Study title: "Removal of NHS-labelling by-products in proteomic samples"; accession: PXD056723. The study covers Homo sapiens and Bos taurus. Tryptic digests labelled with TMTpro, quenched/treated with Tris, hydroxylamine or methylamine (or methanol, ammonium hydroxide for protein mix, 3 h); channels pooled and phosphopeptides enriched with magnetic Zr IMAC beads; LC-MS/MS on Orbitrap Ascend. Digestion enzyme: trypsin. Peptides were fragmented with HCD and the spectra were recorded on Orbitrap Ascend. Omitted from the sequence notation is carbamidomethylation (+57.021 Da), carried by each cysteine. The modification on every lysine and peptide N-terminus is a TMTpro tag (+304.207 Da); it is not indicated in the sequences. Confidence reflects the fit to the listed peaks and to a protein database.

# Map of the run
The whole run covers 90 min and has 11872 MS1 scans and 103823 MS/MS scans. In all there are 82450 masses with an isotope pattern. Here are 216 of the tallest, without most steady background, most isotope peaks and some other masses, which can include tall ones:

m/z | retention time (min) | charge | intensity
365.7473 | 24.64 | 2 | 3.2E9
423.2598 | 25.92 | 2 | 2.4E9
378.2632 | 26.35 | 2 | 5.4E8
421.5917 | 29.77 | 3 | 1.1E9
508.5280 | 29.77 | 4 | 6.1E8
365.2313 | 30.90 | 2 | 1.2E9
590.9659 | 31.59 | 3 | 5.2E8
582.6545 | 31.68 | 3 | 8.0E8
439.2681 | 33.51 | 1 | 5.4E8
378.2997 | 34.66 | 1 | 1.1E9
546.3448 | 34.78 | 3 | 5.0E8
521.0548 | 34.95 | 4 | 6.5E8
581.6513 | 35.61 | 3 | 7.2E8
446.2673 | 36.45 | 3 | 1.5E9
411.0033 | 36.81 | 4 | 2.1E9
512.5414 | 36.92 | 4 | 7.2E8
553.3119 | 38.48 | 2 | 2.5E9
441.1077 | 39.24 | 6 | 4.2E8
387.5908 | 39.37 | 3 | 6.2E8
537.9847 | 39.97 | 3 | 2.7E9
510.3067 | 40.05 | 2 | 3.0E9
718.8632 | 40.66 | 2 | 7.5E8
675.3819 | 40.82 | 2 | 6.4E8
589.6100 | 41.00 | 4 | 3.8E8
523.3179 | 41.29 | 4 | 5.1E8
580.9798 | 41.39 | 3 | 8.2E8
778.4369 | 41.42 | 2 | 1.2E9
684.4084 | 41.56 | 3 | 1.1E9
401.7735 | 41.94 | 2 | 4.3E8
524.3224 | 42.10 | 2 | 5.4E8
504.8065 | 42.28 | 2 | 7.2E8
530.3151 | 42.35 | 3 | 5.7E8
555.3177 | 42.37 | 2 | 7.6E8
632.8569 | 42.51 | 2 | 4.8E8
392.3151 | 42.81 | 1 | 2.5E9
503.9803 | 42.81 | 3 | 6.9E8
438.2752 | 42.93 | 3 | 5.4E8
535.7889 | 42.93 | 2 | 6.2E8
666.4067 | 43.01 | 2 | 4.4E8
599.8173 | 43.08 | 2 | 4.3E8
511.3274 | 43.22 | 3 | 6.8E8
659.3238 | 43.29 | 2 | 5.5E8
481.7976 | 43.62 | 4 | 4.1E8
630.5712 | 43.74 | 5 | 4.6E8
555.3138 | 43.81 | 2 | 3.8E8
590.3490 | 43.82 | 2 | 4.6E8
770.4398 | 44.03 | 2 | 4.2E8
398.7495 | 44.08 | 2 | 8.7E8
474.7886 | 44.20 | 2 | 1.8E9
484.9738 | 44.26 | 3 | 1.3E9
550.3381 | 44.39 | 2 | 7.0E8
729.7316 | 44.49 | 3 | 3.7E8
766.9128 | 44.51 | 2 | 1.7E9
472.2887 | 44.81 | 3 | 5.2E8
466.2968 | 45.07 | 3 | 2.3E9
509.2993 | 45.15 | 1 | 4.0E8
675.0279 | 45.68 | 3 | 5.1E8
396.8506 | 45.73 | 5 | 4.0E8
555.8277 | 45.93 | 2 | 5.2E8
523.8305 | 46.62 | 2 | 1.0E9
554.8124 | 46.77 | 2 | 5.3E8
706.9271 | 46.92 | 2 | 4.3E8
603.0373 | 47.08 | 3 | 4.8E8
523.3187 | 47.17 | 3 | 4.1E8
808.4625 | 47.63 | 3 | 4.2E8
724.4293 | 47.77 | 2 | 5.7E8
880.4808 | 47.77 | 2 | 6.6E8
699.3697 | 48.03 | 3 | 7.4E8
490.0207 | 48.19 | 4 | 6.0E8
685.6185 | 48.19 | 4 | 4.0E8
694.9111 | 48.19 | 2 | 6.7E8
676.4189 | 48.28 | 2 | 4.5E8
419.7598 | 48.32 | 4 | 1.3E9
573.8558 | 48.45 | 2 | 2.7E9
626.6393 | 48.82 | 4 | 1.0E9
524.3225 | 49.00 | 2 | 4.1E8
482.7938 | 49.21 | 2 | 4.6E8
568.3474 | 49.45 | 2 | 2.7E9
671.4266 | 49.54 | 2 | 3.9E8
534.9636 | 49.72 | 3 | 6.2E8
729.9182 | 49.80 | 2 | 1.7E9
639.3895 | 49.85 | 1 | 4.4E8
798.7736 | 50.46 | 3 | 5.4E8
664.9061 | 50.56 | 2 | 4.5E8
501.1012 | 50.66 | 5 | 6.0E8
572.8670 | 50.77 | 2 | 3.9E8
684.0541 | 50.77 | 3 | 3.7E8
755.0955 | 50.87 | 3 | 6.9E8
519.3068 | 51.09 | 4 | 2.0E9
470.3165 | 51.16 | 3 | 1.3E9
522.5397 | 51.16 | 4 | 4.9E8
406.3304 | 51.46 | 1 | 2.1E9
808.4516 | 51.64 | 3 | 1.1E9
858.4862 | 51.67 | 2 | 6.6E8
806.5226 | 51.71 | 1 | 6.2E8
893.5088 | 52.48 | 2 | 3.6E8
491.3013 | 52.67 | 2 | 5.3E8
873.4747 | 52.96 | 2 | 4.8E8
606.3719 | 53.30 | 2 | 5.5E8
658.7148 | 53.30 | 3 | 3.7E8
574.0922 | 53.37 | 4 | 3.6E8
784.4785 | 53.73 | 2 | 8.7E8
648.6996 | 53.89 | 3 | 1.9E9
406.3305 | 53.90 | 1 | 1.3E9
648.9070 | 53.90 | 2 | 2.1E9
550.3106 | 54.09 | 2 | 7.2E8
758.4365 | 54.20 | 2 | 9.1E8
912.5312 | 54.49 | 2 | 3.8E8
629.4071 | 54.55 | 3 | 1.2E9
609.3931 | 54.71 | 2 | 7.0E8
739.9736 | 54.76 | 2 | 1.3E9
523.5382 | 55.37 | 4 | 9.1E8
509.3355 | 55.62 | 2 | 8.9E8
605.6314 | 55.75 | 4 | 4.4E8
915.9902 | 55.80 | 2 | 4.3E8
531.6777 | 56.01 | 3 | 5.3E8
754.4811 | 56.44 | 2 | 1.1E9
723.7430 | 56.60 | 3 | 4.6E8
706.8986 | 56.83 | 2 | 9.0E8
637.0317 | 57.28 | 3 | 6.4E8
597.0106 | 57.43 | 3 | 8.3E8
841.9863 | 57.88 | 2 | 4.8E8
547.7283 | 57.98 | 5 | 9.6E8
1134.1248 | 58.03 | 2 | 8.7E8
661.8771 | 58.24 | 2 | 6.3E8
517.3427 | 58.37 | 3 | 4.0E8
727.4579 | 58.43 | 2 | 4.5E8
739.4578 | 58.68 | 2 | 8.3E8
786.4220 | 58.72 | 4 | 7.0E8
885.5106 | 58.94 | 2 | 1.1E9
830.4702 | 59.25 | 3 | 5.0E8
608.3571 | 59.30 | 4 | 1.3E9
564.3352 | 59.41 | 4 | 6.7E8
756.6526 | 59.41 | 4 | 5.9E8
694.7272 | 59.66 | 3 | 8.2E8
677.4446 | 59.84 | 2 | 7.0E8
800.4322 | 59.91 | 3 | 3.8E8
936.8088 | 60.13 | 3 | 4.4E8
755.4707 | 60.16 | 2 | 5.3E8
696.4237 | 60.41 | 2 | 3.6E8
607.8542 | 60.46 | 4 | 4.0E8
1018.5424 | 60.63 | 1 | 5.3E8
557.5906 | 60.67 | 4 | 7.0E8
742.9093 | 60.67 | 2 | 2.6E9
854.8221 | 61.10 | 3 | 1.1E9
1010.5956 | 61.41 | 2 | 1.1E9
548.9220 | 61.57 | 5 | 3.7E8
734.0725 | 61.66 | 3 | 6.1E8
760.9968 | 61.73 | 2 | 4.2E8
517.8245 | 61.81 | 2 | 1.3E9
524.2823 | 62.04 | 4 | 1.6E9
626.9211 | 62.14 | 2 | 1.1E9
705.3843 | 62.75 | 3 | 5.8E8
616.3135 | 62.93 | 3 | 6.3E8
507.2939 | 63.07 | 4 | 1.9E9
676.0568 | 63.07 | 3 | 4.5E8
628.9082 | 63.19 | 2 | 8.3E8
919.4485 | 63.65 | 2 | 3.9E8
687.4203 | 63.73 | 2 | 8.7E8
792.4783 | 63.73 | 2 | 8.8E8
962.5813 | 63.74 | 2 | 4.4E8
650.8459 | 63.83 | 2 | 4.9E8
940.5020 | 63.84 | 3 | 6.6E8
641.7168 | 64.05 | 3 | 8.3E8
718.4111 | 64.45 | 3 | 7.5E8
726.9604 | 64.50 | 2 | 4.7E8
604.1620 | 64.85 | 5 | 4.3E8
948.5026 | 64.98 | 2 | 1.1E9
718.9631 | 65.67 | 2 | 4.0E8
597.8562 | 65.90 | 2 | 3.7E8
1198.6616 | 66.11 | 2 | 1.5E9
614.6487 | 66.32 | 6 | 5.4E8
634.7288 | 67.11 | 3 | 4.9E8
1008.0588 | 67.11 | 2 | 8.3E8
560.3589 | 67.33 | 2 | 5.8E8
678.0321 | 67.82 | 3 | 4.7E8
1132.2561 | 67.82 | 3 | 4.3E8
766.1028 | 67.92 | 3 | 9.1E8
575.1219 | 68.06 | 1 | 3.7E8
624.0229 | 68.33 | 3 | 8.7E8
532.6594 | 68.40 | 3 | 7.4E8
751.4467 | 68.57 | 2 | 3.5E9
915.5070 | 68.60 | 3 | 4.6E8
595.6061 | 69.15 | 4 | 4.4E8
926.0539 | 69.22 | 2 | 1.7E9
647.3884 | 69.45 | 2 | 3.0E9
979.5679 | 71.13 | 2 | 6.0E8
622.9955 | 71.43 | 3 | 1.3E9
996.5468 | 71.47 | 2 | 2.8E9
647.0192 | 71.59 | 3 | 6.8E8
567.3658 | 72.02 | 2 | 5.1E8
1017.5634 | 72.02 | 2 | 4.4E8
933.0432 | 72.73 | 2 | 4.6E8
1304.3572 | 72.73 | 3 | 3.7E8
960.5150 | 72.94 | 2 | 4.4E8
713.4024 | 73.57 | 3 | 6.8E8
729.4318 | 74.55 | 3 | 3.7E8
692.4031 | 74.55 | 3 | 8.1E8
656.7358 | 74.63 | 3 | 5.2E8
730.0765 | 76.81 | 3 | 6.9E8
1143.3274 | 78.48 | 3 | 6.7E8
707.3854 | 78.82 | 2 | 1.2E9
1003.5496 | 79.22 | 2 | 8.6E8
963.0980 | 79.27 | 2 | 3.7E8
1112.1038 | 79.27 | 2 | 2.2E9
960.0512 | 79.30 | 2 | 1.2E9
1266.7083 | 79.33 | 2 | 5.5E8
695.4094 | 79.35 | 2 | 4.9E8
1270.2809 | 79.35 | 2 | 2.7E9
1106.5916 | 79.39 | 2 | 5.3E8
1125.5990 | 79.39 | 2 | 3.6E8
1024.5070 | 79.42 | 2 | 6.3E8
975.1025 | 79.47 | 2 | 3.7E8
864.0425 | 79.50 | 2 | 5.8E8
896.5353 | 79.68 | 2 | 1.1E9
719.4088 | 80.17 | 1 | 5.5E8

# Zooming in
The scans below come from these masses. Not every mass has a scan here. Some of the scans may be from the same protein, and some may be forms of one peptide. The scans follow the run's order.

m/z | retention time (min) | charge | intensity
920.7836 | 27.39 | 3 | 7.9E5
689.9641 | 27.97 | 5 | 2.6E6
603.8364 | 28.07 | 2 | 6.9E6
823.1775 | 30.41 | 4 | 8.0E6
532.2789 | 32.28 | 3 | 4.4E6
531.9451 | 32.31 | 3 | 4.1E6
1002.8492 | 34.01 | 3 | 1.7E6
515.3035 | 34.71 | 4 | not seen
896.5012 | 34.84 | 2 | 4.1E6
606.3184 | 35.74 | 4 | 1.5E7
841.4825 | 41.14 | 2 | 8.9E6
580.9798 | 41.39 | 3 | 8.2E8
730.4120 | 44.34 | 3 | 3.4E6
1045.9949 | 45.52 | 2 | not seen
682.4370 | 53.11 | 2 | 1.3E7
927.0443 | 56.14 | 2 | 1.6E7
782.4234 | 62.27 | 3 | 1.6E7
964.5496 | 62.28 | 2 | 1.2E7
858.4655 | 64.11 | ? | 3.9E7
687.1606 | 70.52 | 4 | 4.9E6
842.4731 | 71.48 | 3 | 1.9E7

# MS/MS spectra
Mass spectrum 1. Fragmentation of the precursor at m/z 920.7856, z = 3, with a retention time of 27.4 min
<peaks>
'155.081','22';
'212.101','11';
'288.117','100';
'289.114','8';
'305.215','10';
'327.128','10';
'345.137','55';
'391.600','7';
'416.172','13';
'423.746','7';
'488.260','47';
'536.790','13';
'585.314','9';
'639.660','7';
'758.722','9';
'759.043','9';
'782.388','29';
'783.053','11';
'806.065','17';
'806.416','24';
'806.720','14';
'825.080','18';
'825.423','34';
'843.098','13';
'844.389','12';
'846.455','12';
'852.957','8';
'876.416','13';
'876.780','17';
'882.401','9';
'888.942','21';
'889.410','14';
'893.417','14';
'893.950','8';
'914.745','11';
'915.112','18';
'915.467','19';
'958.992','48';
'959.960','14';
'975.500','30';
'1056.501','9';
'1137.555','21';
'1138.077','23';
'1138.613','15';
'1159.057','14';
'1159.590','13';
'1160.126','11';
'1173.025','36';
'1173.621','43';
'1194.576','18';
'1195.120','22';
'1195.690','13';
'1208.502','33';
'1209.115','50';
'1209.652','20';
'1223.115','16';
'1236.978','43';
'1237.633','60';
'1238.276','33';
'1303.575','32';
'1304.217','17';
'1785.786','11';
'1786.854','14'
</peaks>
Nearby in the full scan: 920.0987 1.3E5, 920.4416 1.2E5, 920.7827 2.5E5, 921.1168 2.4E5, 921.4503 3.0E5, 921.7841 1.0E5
Peak identities:
288.117	y3
345.137	y4
416.172	y5
844.389	y10
893.417	y19++
846.455	b4
423.746	b4++
975.500	b5
488.260	b5++
536.790	b6++
585.314	b7++
852.957	b12++
958.992	b14++
1137.555	b18++
327.128	y4-H2O
915.112	precursor-NH3+++
212.101	internal-GPG
305.215	whole tag
Best candidate: QRQEEPPPGPQRPDQSAAAAGPGD - 0.90

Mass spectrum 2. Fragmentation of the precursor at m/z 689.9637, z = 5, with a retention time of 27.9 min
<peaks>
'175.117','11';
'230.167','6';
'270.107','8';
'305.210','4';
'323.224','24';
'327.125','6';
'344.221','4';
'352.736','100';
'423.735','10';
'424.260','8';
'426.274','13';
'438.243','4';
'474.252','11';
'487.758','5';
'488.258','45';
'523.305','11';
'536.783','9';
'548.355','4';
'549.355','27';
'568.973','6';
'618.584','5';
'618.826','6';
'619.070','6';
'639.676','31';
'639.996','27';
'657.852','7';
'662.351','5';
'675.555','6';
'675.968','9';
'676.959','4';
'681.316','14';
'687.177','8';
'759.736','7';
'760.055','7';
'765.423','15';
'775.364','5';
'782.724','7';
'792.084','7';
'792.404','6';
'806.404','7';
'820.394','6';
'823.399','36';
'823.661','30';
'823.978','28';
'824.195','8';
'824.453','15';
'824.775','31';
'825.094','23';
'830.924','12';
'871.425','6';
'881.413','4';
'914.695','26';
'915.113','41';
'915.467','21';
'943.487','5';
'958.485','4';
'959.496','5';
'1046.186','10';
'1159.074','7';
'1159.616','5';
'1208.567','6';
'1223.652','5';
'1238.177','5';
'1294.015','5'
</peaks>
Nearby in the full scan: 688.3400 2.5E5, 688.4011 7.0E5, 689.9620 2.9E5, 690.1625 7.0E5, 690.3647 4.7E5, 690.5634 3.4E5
Compared with scan 1, this peptide measures about 685.45 Da heavier. Recurring here: scan 1's b4++, b5++ and b6++.
Peak identities:
175.117	y1
352.736	y3++
765.423	y13++
759.736	y20+++
792.084	y21+++
824.453	y22+++
423.735	b4++
488.258	b5++
536.783	b6++
662.351	b9++
568.973	b12+++
639.676	b14+++
825.094	b21+++
344.221	y3-NH3++
958.485	b5-NH3
270.107	internal-PGD
Best candidate: QRQEEPPPGPQRPDQSAAAAGPGDPKR - 0.90

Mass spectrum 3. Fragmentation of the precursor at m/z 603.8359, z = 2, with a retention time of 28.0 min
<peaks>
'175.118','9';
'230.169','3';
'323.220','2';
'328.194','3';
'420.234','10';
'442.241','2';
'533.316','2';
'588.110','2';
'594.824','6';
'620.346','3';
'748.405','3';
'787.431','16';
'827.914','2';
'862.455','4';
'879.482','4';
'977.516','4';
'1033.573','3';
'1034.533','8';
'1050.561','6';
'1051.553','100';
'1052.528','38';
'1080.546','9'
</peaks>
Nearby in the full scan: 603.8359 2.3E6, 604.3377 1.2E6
Peak identities: no ion series assigned
Best candidate: unknown

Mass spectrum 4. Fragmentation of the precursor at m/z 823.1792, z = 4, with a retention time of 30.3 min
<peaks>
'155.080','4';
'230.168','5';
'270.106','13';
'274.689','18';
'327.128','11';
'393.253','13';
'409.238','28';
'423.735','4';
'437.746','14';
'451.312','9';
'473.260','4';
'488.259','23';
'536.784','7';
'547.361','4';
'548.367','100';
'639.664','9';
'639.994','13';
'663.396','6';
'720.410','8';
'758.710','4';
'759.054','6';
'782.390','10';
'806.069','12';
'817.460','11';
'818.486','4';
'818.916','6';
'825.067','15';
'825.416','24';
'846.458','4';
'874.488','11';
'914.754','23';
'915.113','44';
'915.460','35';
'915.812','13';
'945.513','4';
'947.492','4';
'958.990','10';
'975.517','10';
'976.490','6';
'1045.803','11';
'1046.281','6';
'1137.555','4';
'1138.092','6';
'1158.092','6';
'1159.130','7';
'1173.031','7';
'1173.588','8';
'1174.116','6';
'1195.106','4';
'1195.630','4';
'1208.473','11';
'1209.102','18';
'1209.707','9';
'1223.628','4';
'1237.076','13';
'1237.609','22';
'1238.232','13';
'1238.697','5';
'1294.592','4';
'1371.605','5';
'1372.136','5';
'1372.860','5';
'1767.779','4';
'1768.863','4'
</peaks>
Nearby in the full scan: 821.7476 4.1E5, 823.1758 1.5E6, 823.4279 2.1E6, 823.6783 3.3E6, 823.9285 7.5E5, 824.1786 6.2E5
Against scan 2, the neutral mass is about 156.09 Da lighter. Shared peaks include scan 2's b4++, b5++, b6++ and b14+++. Moved by the same mass, divided by the ion's charge: that scan's y3++ to 274.689 (y2++ here).
Peak identities:
451.312	y1
548.367	y2
274.689	y2++
663.396	y3
720.410	y4
817.460	y5
409.238	y5++
874.488	y6
437.746	y6++
945.513	y7
473.260	y7++
1158.092	y21++
846.458	b4
423.735	b4++
975.517	b5
488.259	b5++
536.784	b6++
958.990	b14++
639.664	b14+++
1137.555	b18++
758.710	b18+++
782.390	b19+++
806.069	b20+++
825.067	b21+++
818.916	precursor-NH3++++
155.080	internal-PG
270.106	internal-PGD
327.128	internal-GPGD
639.994	b14+++ isotope
Best candidate: QRQEEPPPGPQRPDQSAAAAGPGDPK - 0.90

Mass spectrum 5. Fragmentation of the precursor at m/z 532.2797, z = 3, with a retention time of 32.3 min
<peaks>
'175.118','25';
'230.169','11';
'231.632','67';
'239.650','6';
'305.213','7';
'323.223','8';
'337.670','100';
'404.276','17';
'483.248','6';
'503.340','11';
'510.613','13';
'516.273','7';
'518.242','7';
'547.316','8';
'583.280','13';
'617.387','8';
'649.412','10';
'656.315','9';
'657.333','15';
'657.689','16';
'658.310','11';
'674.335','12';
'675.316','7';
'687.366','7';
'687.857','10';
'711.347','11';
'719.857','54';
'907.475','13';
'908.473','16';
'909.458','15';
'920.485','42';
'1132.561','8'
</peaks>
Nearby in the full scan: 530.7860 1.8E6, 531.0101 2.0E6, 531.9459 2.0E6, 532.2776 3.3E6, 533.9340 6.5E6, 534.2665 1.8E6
Peak identities:
175.118	y1
231.632	y3++
674.335	y5
337.670	y5++
404.276	b1
503.340	b2
617.387	b3
920.485	b6
1132.561	b8
656.315	y5-H2O
305.213	whole tag
Best candidate: VVNTSDPDMRR selected as M+1 - 0.98

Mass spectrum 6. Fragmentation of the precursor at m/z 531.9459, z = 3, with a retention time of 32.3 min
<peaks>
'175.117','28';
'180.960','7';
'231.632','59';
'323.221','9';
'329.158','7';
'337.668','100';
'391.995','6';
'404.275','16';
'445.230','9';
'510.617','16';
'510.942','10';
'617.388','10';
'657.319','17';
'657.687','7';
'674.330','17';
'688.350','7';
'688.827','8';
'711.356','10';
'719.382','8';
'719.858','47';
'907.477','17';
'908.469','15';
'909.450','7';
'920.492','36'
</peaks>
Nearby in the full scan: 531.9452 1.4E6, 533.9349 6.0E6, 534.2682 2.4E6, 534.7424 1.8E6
Peak identities:
175.117	y1
231.632	y3++
674.330	y5
337.668	y5++
404.275	b1
617.388	b3
920.492	b6
445.230	y3-NH3
329.158	y5-NH3++
Best candidate: VVNTSDPDMRR - 0.98

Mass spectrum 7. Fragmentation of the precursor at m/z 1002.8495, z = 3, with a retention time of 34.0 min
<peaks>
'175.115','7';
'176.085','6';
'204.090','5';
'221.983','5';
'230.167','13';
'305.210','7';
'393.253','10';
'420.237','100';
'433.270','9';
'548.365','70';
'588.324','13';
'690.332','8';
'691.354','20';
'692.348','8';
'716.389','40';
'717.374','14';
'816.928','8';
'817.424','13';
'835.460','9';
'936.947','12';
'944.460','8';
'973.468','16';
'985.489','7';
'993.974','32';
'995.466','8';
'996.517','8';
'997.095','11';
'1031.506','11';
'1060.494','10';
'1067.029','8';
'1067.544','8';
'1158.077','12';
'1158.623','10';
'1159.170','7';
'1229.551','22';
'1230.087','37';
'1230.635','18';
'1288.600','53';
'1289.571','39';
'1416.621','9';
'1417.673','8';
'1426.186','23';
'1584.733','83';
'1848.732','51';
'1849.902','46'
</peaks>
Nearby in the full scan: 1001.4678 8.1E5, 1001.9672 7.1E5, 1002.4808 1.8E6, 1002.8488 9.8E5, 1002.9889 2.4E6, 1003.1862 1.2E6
Peak identities:
548.365	y2
1158.623	y10
1158.077	y21++
433.270	b1
691.354	b3
816.928	b12++
996.517	precursor-H2O+++
305.210	whole tag
817.424	b12++ isotope
Best candidate: QEEPPPGPQRPDQSAAAAGPGDPK selected as M+1 - 0.25; QEEPPPGPQRPDQ[Deamidated]SAAAAGPGDPK - 0.20; AGPADSAPYPGGGGNGGSGGGPGGSKRR - 0.10; QEEPPPGPQ[Deamidated]RPDQSAAAAGPGDPK - 0.10

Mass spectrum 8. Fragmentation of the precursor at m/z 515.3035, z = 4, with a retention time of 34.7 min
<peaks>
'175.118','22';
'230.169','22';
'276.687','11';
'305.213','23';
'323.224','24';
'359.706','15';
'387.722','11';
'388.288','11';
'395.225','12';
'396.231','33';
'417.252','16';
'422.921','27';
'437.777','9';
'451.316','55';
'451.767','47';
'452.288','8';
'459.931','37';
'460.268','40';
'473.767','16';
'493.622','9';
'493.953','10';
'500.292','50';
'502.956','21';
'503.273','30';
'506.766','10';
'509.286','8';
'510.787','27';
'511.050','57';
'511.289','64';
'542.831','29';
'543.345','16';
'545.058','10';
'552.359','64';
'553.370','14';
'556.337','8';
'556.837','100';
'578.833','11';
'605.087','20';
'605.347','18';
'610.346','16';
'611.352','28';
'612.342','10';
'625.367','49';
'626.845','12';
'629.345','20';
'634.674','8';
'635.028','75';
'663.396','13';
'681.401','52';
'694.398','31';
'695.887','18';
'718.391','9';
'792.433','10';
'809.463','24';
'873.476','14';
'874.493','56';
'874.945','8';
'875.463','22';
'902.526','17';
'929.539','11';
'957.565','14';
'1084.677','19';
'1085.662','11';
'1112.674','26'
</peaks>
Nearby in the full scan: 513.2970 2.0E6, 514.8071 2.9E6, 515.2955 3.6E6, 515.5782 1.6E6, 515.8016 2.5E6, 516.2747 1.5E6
Peak identities:
451.316	y1
552.359	y2
276.687	y2++
681.401	y3
809.463	y4
473.767	y5++
578.833	y7++
359.706	b3++
395.225	b4++
902.526	b5
451.767	b5++
500.292	b6++
1112.674	b7
556.837	b7++
625.367	b8++
417.252	b8+++
459.931	b9+++
502.956	b10+++
663.396	y3-H2O
792.433	y4-NH3
396.231	y4-H2O++
1084.677	a7
511.050	precursor-NH3++++
305.213	whole tag
460.268	b9+++ isotope
Best candidate: RQEALPLHQETK - 0.90

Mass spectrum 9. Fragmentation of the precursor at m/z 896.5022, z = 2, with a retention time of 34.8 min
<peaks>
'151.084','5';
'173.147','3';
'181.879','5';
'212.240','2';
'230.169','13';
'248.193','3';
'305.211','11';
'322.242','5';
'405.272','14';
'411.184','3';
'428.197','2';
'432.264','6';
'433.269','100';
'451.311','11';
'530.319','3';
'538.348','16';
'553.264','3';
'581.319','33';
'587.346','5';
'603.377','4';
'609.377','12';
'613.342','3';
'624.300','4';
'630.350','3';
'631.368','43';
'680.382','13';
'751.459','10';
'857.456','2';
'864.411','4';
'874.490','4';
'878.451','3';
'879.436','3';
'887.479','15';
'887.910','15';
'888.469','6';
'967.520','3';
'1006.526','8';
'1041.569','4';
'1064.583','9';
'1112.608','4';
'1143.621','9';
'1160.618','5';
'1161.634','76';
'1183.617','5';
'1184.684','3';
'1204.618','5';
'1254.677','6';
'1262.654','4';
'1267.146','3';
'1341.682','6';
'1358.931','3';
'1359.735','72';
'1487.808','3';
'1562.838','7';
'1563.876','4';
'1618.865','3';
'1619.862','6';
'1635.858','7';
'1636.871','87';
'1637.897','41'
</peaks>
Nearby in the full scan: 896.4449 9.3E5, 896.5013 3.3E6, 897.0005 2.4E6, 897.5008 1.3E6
Peak identities:
451.311	y1
538.348	y2
609.377	y3
751.459	y5
967.520	y7
1064.583	y8
1161.634	y9
581.319	y9++
1359.735	y11
680.382	y11++
433.269	b1
530.319	b2
631.368	b3
1183.617	b9
1254.677	b10
1341.682	b11
1143.621	y9-H2O
405.272	a1
603.377	a3
887.479	precursor-H2O++
411.184	internal-PPSE
305.211	whole tag
Best candidate: QPTPPSEAAASK - 0.99

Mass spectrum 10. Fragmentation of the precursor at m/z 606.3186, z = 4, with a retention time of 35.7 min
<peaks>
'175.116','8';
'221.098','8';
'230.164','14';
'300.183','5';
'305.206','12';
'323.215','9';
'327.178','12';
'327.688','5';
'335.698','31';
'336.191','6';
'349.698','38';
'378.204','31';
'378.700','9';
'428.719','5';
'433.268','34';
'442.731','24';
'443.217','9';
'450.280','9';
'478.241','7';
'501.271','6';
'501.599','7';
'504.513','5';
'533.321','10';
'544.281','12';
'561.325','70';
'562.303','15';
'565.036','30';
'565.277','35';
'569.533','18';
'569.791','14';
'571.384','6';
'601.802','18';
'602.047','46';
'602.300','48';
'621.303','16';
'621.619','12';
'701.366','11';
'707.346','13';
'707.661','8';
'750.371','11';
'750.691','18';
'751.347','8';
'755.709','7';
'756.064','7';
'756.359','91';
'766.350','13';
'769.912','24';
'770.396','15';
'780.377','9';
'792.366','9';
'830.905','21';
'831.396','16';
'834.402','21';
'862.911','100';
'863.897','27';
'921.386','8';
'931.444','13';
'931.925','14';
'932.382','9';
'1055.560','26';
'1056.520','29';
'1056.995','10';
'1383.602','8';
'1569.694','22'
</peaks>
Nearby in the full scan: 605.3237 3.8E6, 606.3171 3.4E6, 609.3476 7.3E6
Peak identities:
565.277	y4
769.912	y10++
433.268	b1
561.325	b2
349.698	b3++
378.204	b4++
442.731	b5++
478.241	b6++
501.271	b8+++
533.321	a2
Best candidate: QQHGEANKENIRQDF - 0.99

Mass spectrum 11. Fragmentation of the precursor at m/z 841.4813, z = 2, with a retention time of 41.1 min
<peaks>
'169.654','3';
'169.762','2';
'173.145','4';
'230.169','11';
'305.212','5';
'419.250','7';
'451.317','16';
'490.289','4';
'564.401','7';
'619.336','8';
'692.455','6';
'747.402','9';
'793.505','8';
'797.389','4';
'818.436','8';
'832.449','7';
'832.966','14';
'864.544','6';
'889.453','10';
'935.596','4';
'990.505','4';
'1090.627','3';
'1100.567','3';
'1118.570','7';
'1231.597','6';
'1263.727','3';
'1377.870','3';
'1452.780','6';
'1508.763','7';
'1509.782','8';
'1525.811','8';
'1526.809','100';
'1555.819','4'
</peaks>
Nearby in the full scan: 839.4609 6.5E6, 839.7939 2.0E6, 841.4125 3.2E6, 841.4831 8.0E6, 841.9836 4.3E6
Peak identities:
451.317	y1
564.401	y2
692.455	y3
793.505	y4
864.544	y5
935.596	y6
1263.727	y9
419.250	b1
490.289	b2
619.336	b3
747.402	b4
818.436	b5
889.453	b6
990.505	b7
1118.570	b8
1100.567	b8-H2O
832.966	precursor-NH3++
305.212	whole tag
Best candidate: NAEQAATQLK - 0.99

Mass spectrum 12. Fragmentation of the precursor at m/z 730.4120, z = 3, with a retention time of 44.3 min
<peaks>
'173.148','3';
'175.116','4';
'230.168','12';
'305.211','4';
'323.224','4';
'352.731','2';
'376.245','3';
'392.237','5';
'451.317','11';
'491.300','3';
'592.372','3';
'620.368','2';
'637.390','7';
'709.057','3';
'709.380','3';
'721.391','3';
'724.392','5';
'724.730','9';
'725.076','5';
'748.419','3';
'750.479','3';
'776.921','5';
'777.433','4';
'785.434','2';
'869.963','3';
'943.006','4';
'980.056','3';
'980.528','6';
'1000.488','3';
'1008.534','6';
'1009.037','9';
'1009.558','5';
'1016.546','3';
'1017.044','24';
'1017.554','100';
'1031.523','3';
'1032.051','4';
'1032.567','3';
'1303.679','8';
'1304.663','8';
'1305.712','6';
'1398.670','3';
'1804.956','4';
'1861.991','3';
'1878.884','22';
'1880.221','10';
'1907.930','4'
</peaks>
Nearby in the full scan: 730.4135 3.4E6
Peak identities:
451.317	y1
637.390	y2
592.372	y4++
785.434	y7++
392.237	b1
620.368	b3
748.419	b4
776.921	b8++
869.963	b9++
724.730	precursor-NH3+++
305.211	whole tag
Best candidate: SVEQEENKWK - 0.90

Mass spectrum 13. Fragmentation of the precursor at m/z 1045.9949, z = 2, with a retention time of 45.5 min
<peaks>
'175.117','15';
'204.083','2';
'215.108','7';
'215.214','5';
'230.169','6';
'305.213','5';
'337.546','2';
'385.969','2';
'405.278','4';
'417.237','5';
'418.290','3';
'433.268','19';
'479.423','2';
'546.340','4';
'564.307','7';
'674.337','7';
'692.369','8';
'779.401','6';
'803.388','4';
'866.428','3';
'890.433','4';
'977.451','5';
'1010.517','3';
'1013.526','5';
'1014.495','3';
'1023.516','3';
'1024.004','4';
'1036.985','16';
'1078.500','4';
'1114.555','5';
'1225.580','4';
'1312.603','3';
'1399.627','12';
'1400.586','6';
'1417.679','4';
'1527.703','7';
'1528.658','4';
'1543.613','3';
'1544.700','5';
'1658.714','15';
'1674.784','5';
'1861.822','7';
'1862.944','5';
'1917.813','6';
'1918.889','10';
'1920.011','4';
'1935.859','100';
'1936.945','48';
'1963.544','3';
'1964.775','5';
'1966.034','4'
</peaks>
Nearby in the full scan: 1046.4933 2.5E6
Peak identities:
175.117	y1
674.337	y5
803.388	y6
890.433	y7
977.451	y8
1078.500	y9
1225.580	y10
1312.603	y11
1399.627	y12
1527.703	y13
1658.714	y14
433.268	b1
564.307	b2
692.369	b3
779.401	b4
866.428	b5
1114.555	b7
1417.679	b10
1674.784	b12
405.278	a1
1036.985	precursor-H2O++
305.213	whole tag
Best candidate: QMQSSFTSSEQELER - 0.99

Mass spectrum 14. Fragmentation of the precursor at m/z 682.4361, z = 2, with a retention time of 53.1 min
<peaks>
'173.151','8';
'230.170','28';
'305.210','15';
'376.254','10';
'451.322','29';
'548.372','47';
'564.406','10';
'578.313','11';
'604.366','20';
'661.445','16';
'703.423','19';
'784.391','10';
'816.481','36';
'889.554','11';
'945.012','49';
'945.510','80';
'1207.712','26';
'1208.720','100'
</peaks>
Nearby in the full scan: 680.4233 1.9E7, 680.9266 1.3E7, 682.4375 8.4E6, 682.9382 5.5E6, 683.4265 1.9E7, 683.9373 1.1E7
Peak identities:
451.322	y1
548.372	y2
661.445	y3
889.554	y5
376.254	b1
604.366	b3
703.423	b4
Best candidate: AVEVLPK - 0.95

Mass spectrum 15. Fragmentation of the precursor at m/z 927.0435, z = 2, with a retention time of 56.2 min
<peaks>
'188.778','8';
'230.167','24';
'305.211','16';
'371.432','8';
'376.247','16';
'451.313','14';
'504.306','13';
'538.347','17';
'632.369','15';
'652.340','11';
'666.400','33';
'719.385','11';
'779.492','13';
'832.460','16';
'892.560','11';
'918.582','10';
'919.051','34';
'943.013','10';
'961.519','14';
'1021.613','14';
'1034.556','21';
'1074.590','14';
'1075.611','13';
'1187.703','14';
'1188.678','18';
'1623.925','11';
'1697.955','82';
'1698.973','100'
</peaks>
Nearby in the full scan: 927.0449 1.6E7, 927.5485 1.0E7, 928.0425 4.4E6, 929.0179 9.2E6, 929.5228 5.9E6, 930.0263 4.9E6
Peak identities:
451.313	y1
538.347	y2
666.400	y3
779.492	y4
892.560	y5
1021.613	y6
376.247	b1
504.306	b2
632.369	b3
719.385	b4
961.519	b6
1074.590	b7
1187.703	b8
305.211	whole tag
Best candidate: AQQSLELIQSK - 0.99

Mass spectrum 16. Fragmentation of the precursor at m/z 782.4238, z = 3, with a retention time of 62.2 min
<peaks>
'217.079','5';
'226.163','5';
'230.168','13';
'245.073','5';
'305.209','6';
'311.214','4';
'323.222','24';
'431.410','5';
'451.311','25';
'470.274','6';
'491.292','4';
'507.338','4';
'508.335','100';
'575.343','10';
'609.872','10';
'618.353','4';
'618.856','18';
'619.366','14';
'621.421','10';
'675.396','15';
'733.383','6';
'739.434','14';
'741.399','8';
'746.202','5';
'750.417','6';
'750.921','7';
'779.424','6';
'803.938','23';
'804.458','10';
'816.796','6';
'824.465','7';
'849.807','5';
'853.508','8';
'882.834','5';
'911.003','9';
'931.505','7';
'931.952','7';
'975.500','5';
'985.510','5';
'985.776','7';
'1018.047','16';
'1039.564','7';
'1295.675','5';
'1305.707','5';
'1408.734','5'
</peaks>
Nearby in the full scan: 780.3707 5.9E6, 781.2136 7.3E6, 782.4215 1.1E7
Peak identities: no ion series assigned
Best candidate: no reliable match

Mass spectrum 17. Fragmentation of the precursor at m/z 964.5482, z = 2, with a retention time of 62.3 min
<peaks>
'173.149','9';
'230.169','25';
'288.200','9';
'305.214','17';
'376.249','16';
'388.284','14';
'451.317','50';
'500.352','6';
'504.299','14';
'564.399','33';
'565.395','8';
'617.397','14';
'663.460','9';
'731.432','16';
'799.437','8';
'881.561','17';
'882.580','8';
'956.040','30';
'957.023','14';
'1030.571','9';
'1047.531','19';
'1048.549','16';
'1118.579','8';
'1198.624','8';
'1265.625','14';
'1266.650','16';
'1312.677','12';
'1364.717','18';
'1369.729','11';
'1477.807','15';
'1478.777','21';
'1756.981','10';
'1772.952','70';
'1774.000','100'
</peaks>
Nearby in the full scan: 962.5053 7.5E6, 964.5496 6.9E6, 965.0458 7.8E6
Peak identities:
451.317	y1
564.399	y2
663.460	y3
881.561	y5
376.249	b1
504.299	b3
617.397	b4
731.432	b5
1047.531	b8
1118.579	b9
1265.625	b10
1364.717	b11
1477.807	b12
956.040	precursor-NH3++
305.214	whole tag
Best candidate: AGALNSNDAFVLK - 0.99

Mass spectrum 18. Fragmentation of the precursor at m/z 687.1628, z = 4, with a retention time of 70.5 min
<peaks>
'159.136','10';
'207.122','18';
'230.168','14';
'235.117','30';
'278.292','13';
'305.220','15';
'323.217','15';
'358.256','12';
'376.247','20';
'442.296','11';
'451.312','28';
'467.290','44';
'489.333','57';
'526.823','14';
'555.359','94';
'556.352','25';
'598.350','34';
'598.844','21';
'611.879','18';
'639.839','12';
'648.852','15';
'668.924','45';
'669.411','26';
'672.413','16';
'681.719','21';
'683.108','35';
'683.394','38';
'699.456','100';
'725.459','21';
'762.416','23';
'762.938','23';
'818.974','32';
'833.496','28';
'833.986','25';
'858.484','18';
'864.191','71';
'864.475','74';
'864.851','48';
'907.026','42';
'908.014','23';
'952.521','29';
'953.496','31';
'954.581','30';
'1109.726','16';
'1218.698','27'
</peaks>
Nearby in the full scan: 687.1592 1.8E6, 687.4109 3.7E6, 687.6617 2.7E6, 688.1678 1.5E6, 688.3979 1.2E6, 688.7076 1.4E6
Peak identities:
451.312	y1
1109.726	y4
555.359	y4++
668.924	y6++
725.459	y7++
833.496	y9++
907.026	y10++
376.247	b1
489.333	b2
699.456	b4
467.290	b6++
598.350	b8++
648.852	b9++
762.416	b11++
818.974	b12++
858.484	b13-H2O++
Best candidate: ALPLPHFDTINLPEKK - 0.99

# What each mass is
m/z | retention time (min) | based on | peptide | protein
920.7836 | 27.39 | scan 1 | QRQEEPPPGPQRPDQSAAAAGPGD | TRIR
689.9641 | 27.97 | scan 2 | QRQEEPPPGPQRPDQSAAAAGPGDPKR | TRIR
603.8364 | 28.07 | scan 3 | unlabelled | -
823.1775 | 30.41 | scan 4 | QRQEEPPPGPQRPDQSAAAAGPGDPK | TRIR
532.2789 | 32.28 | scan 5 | VVNTSDPDMRR selected as M+1 | EMC7
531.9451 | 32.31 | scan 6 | VVNTSDPDMRR | EMC7
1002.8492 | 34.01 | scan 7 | QEEPPPGPQRPDQSAAAAGPGDPK selected as M+1 (only a guess) | TRIR, if the peptide is right
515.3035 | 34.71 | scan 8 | RQEALPLHQETK | KTN1
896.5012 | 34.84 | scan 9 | QPTPPSEAAASK | KTN1
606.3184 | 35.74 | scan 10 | QQHGEANKENIRQDF | BCAS2
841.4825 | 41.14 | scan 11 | NAEQAATQLK | KTN1
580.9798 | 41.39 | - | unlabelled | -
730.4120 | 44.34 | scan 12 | SVEQEENKWK | KTN1
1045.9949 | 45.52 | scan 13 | QMQSSFTSSEQELER | KTN1
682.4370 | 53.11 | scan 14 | AVEVLPK | GSN
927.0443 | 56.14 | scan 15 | AQQSLELIQSK | KTN1
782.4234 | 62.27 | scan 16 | unlabelled | -
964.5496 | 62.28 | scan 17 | AGALNSNDAFVLK | GSN
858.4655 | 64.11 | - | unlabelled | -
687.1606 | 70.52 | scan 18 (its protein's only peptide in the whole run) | ALPLPHFDTINLPEKK | TPX2 (rests on one peptide)
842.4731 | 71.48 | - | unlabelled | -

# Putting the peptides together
- Scans 1, 2 and 4: 3 peptides of Telomerase RNA component interacting RNase (TRIR, Q9BQ61). These scans cover residues 79-105 of its 176 residues. Scan 7 may belong here too.
- Scans 8, 9, 11, 12, 13 and 15: 6 peptides of Kinectin (KTN1, Q86UP2). These scans cover residues 151-162, 190-201, 478-487, 1156-1165, 1177-1191 and 1286-1296 of its 1357 residues.
- Scans 14 and 17: 2 peptides of Gelsolin (GSN, P06396). These scans cover residues 578-597 of its 782 residues.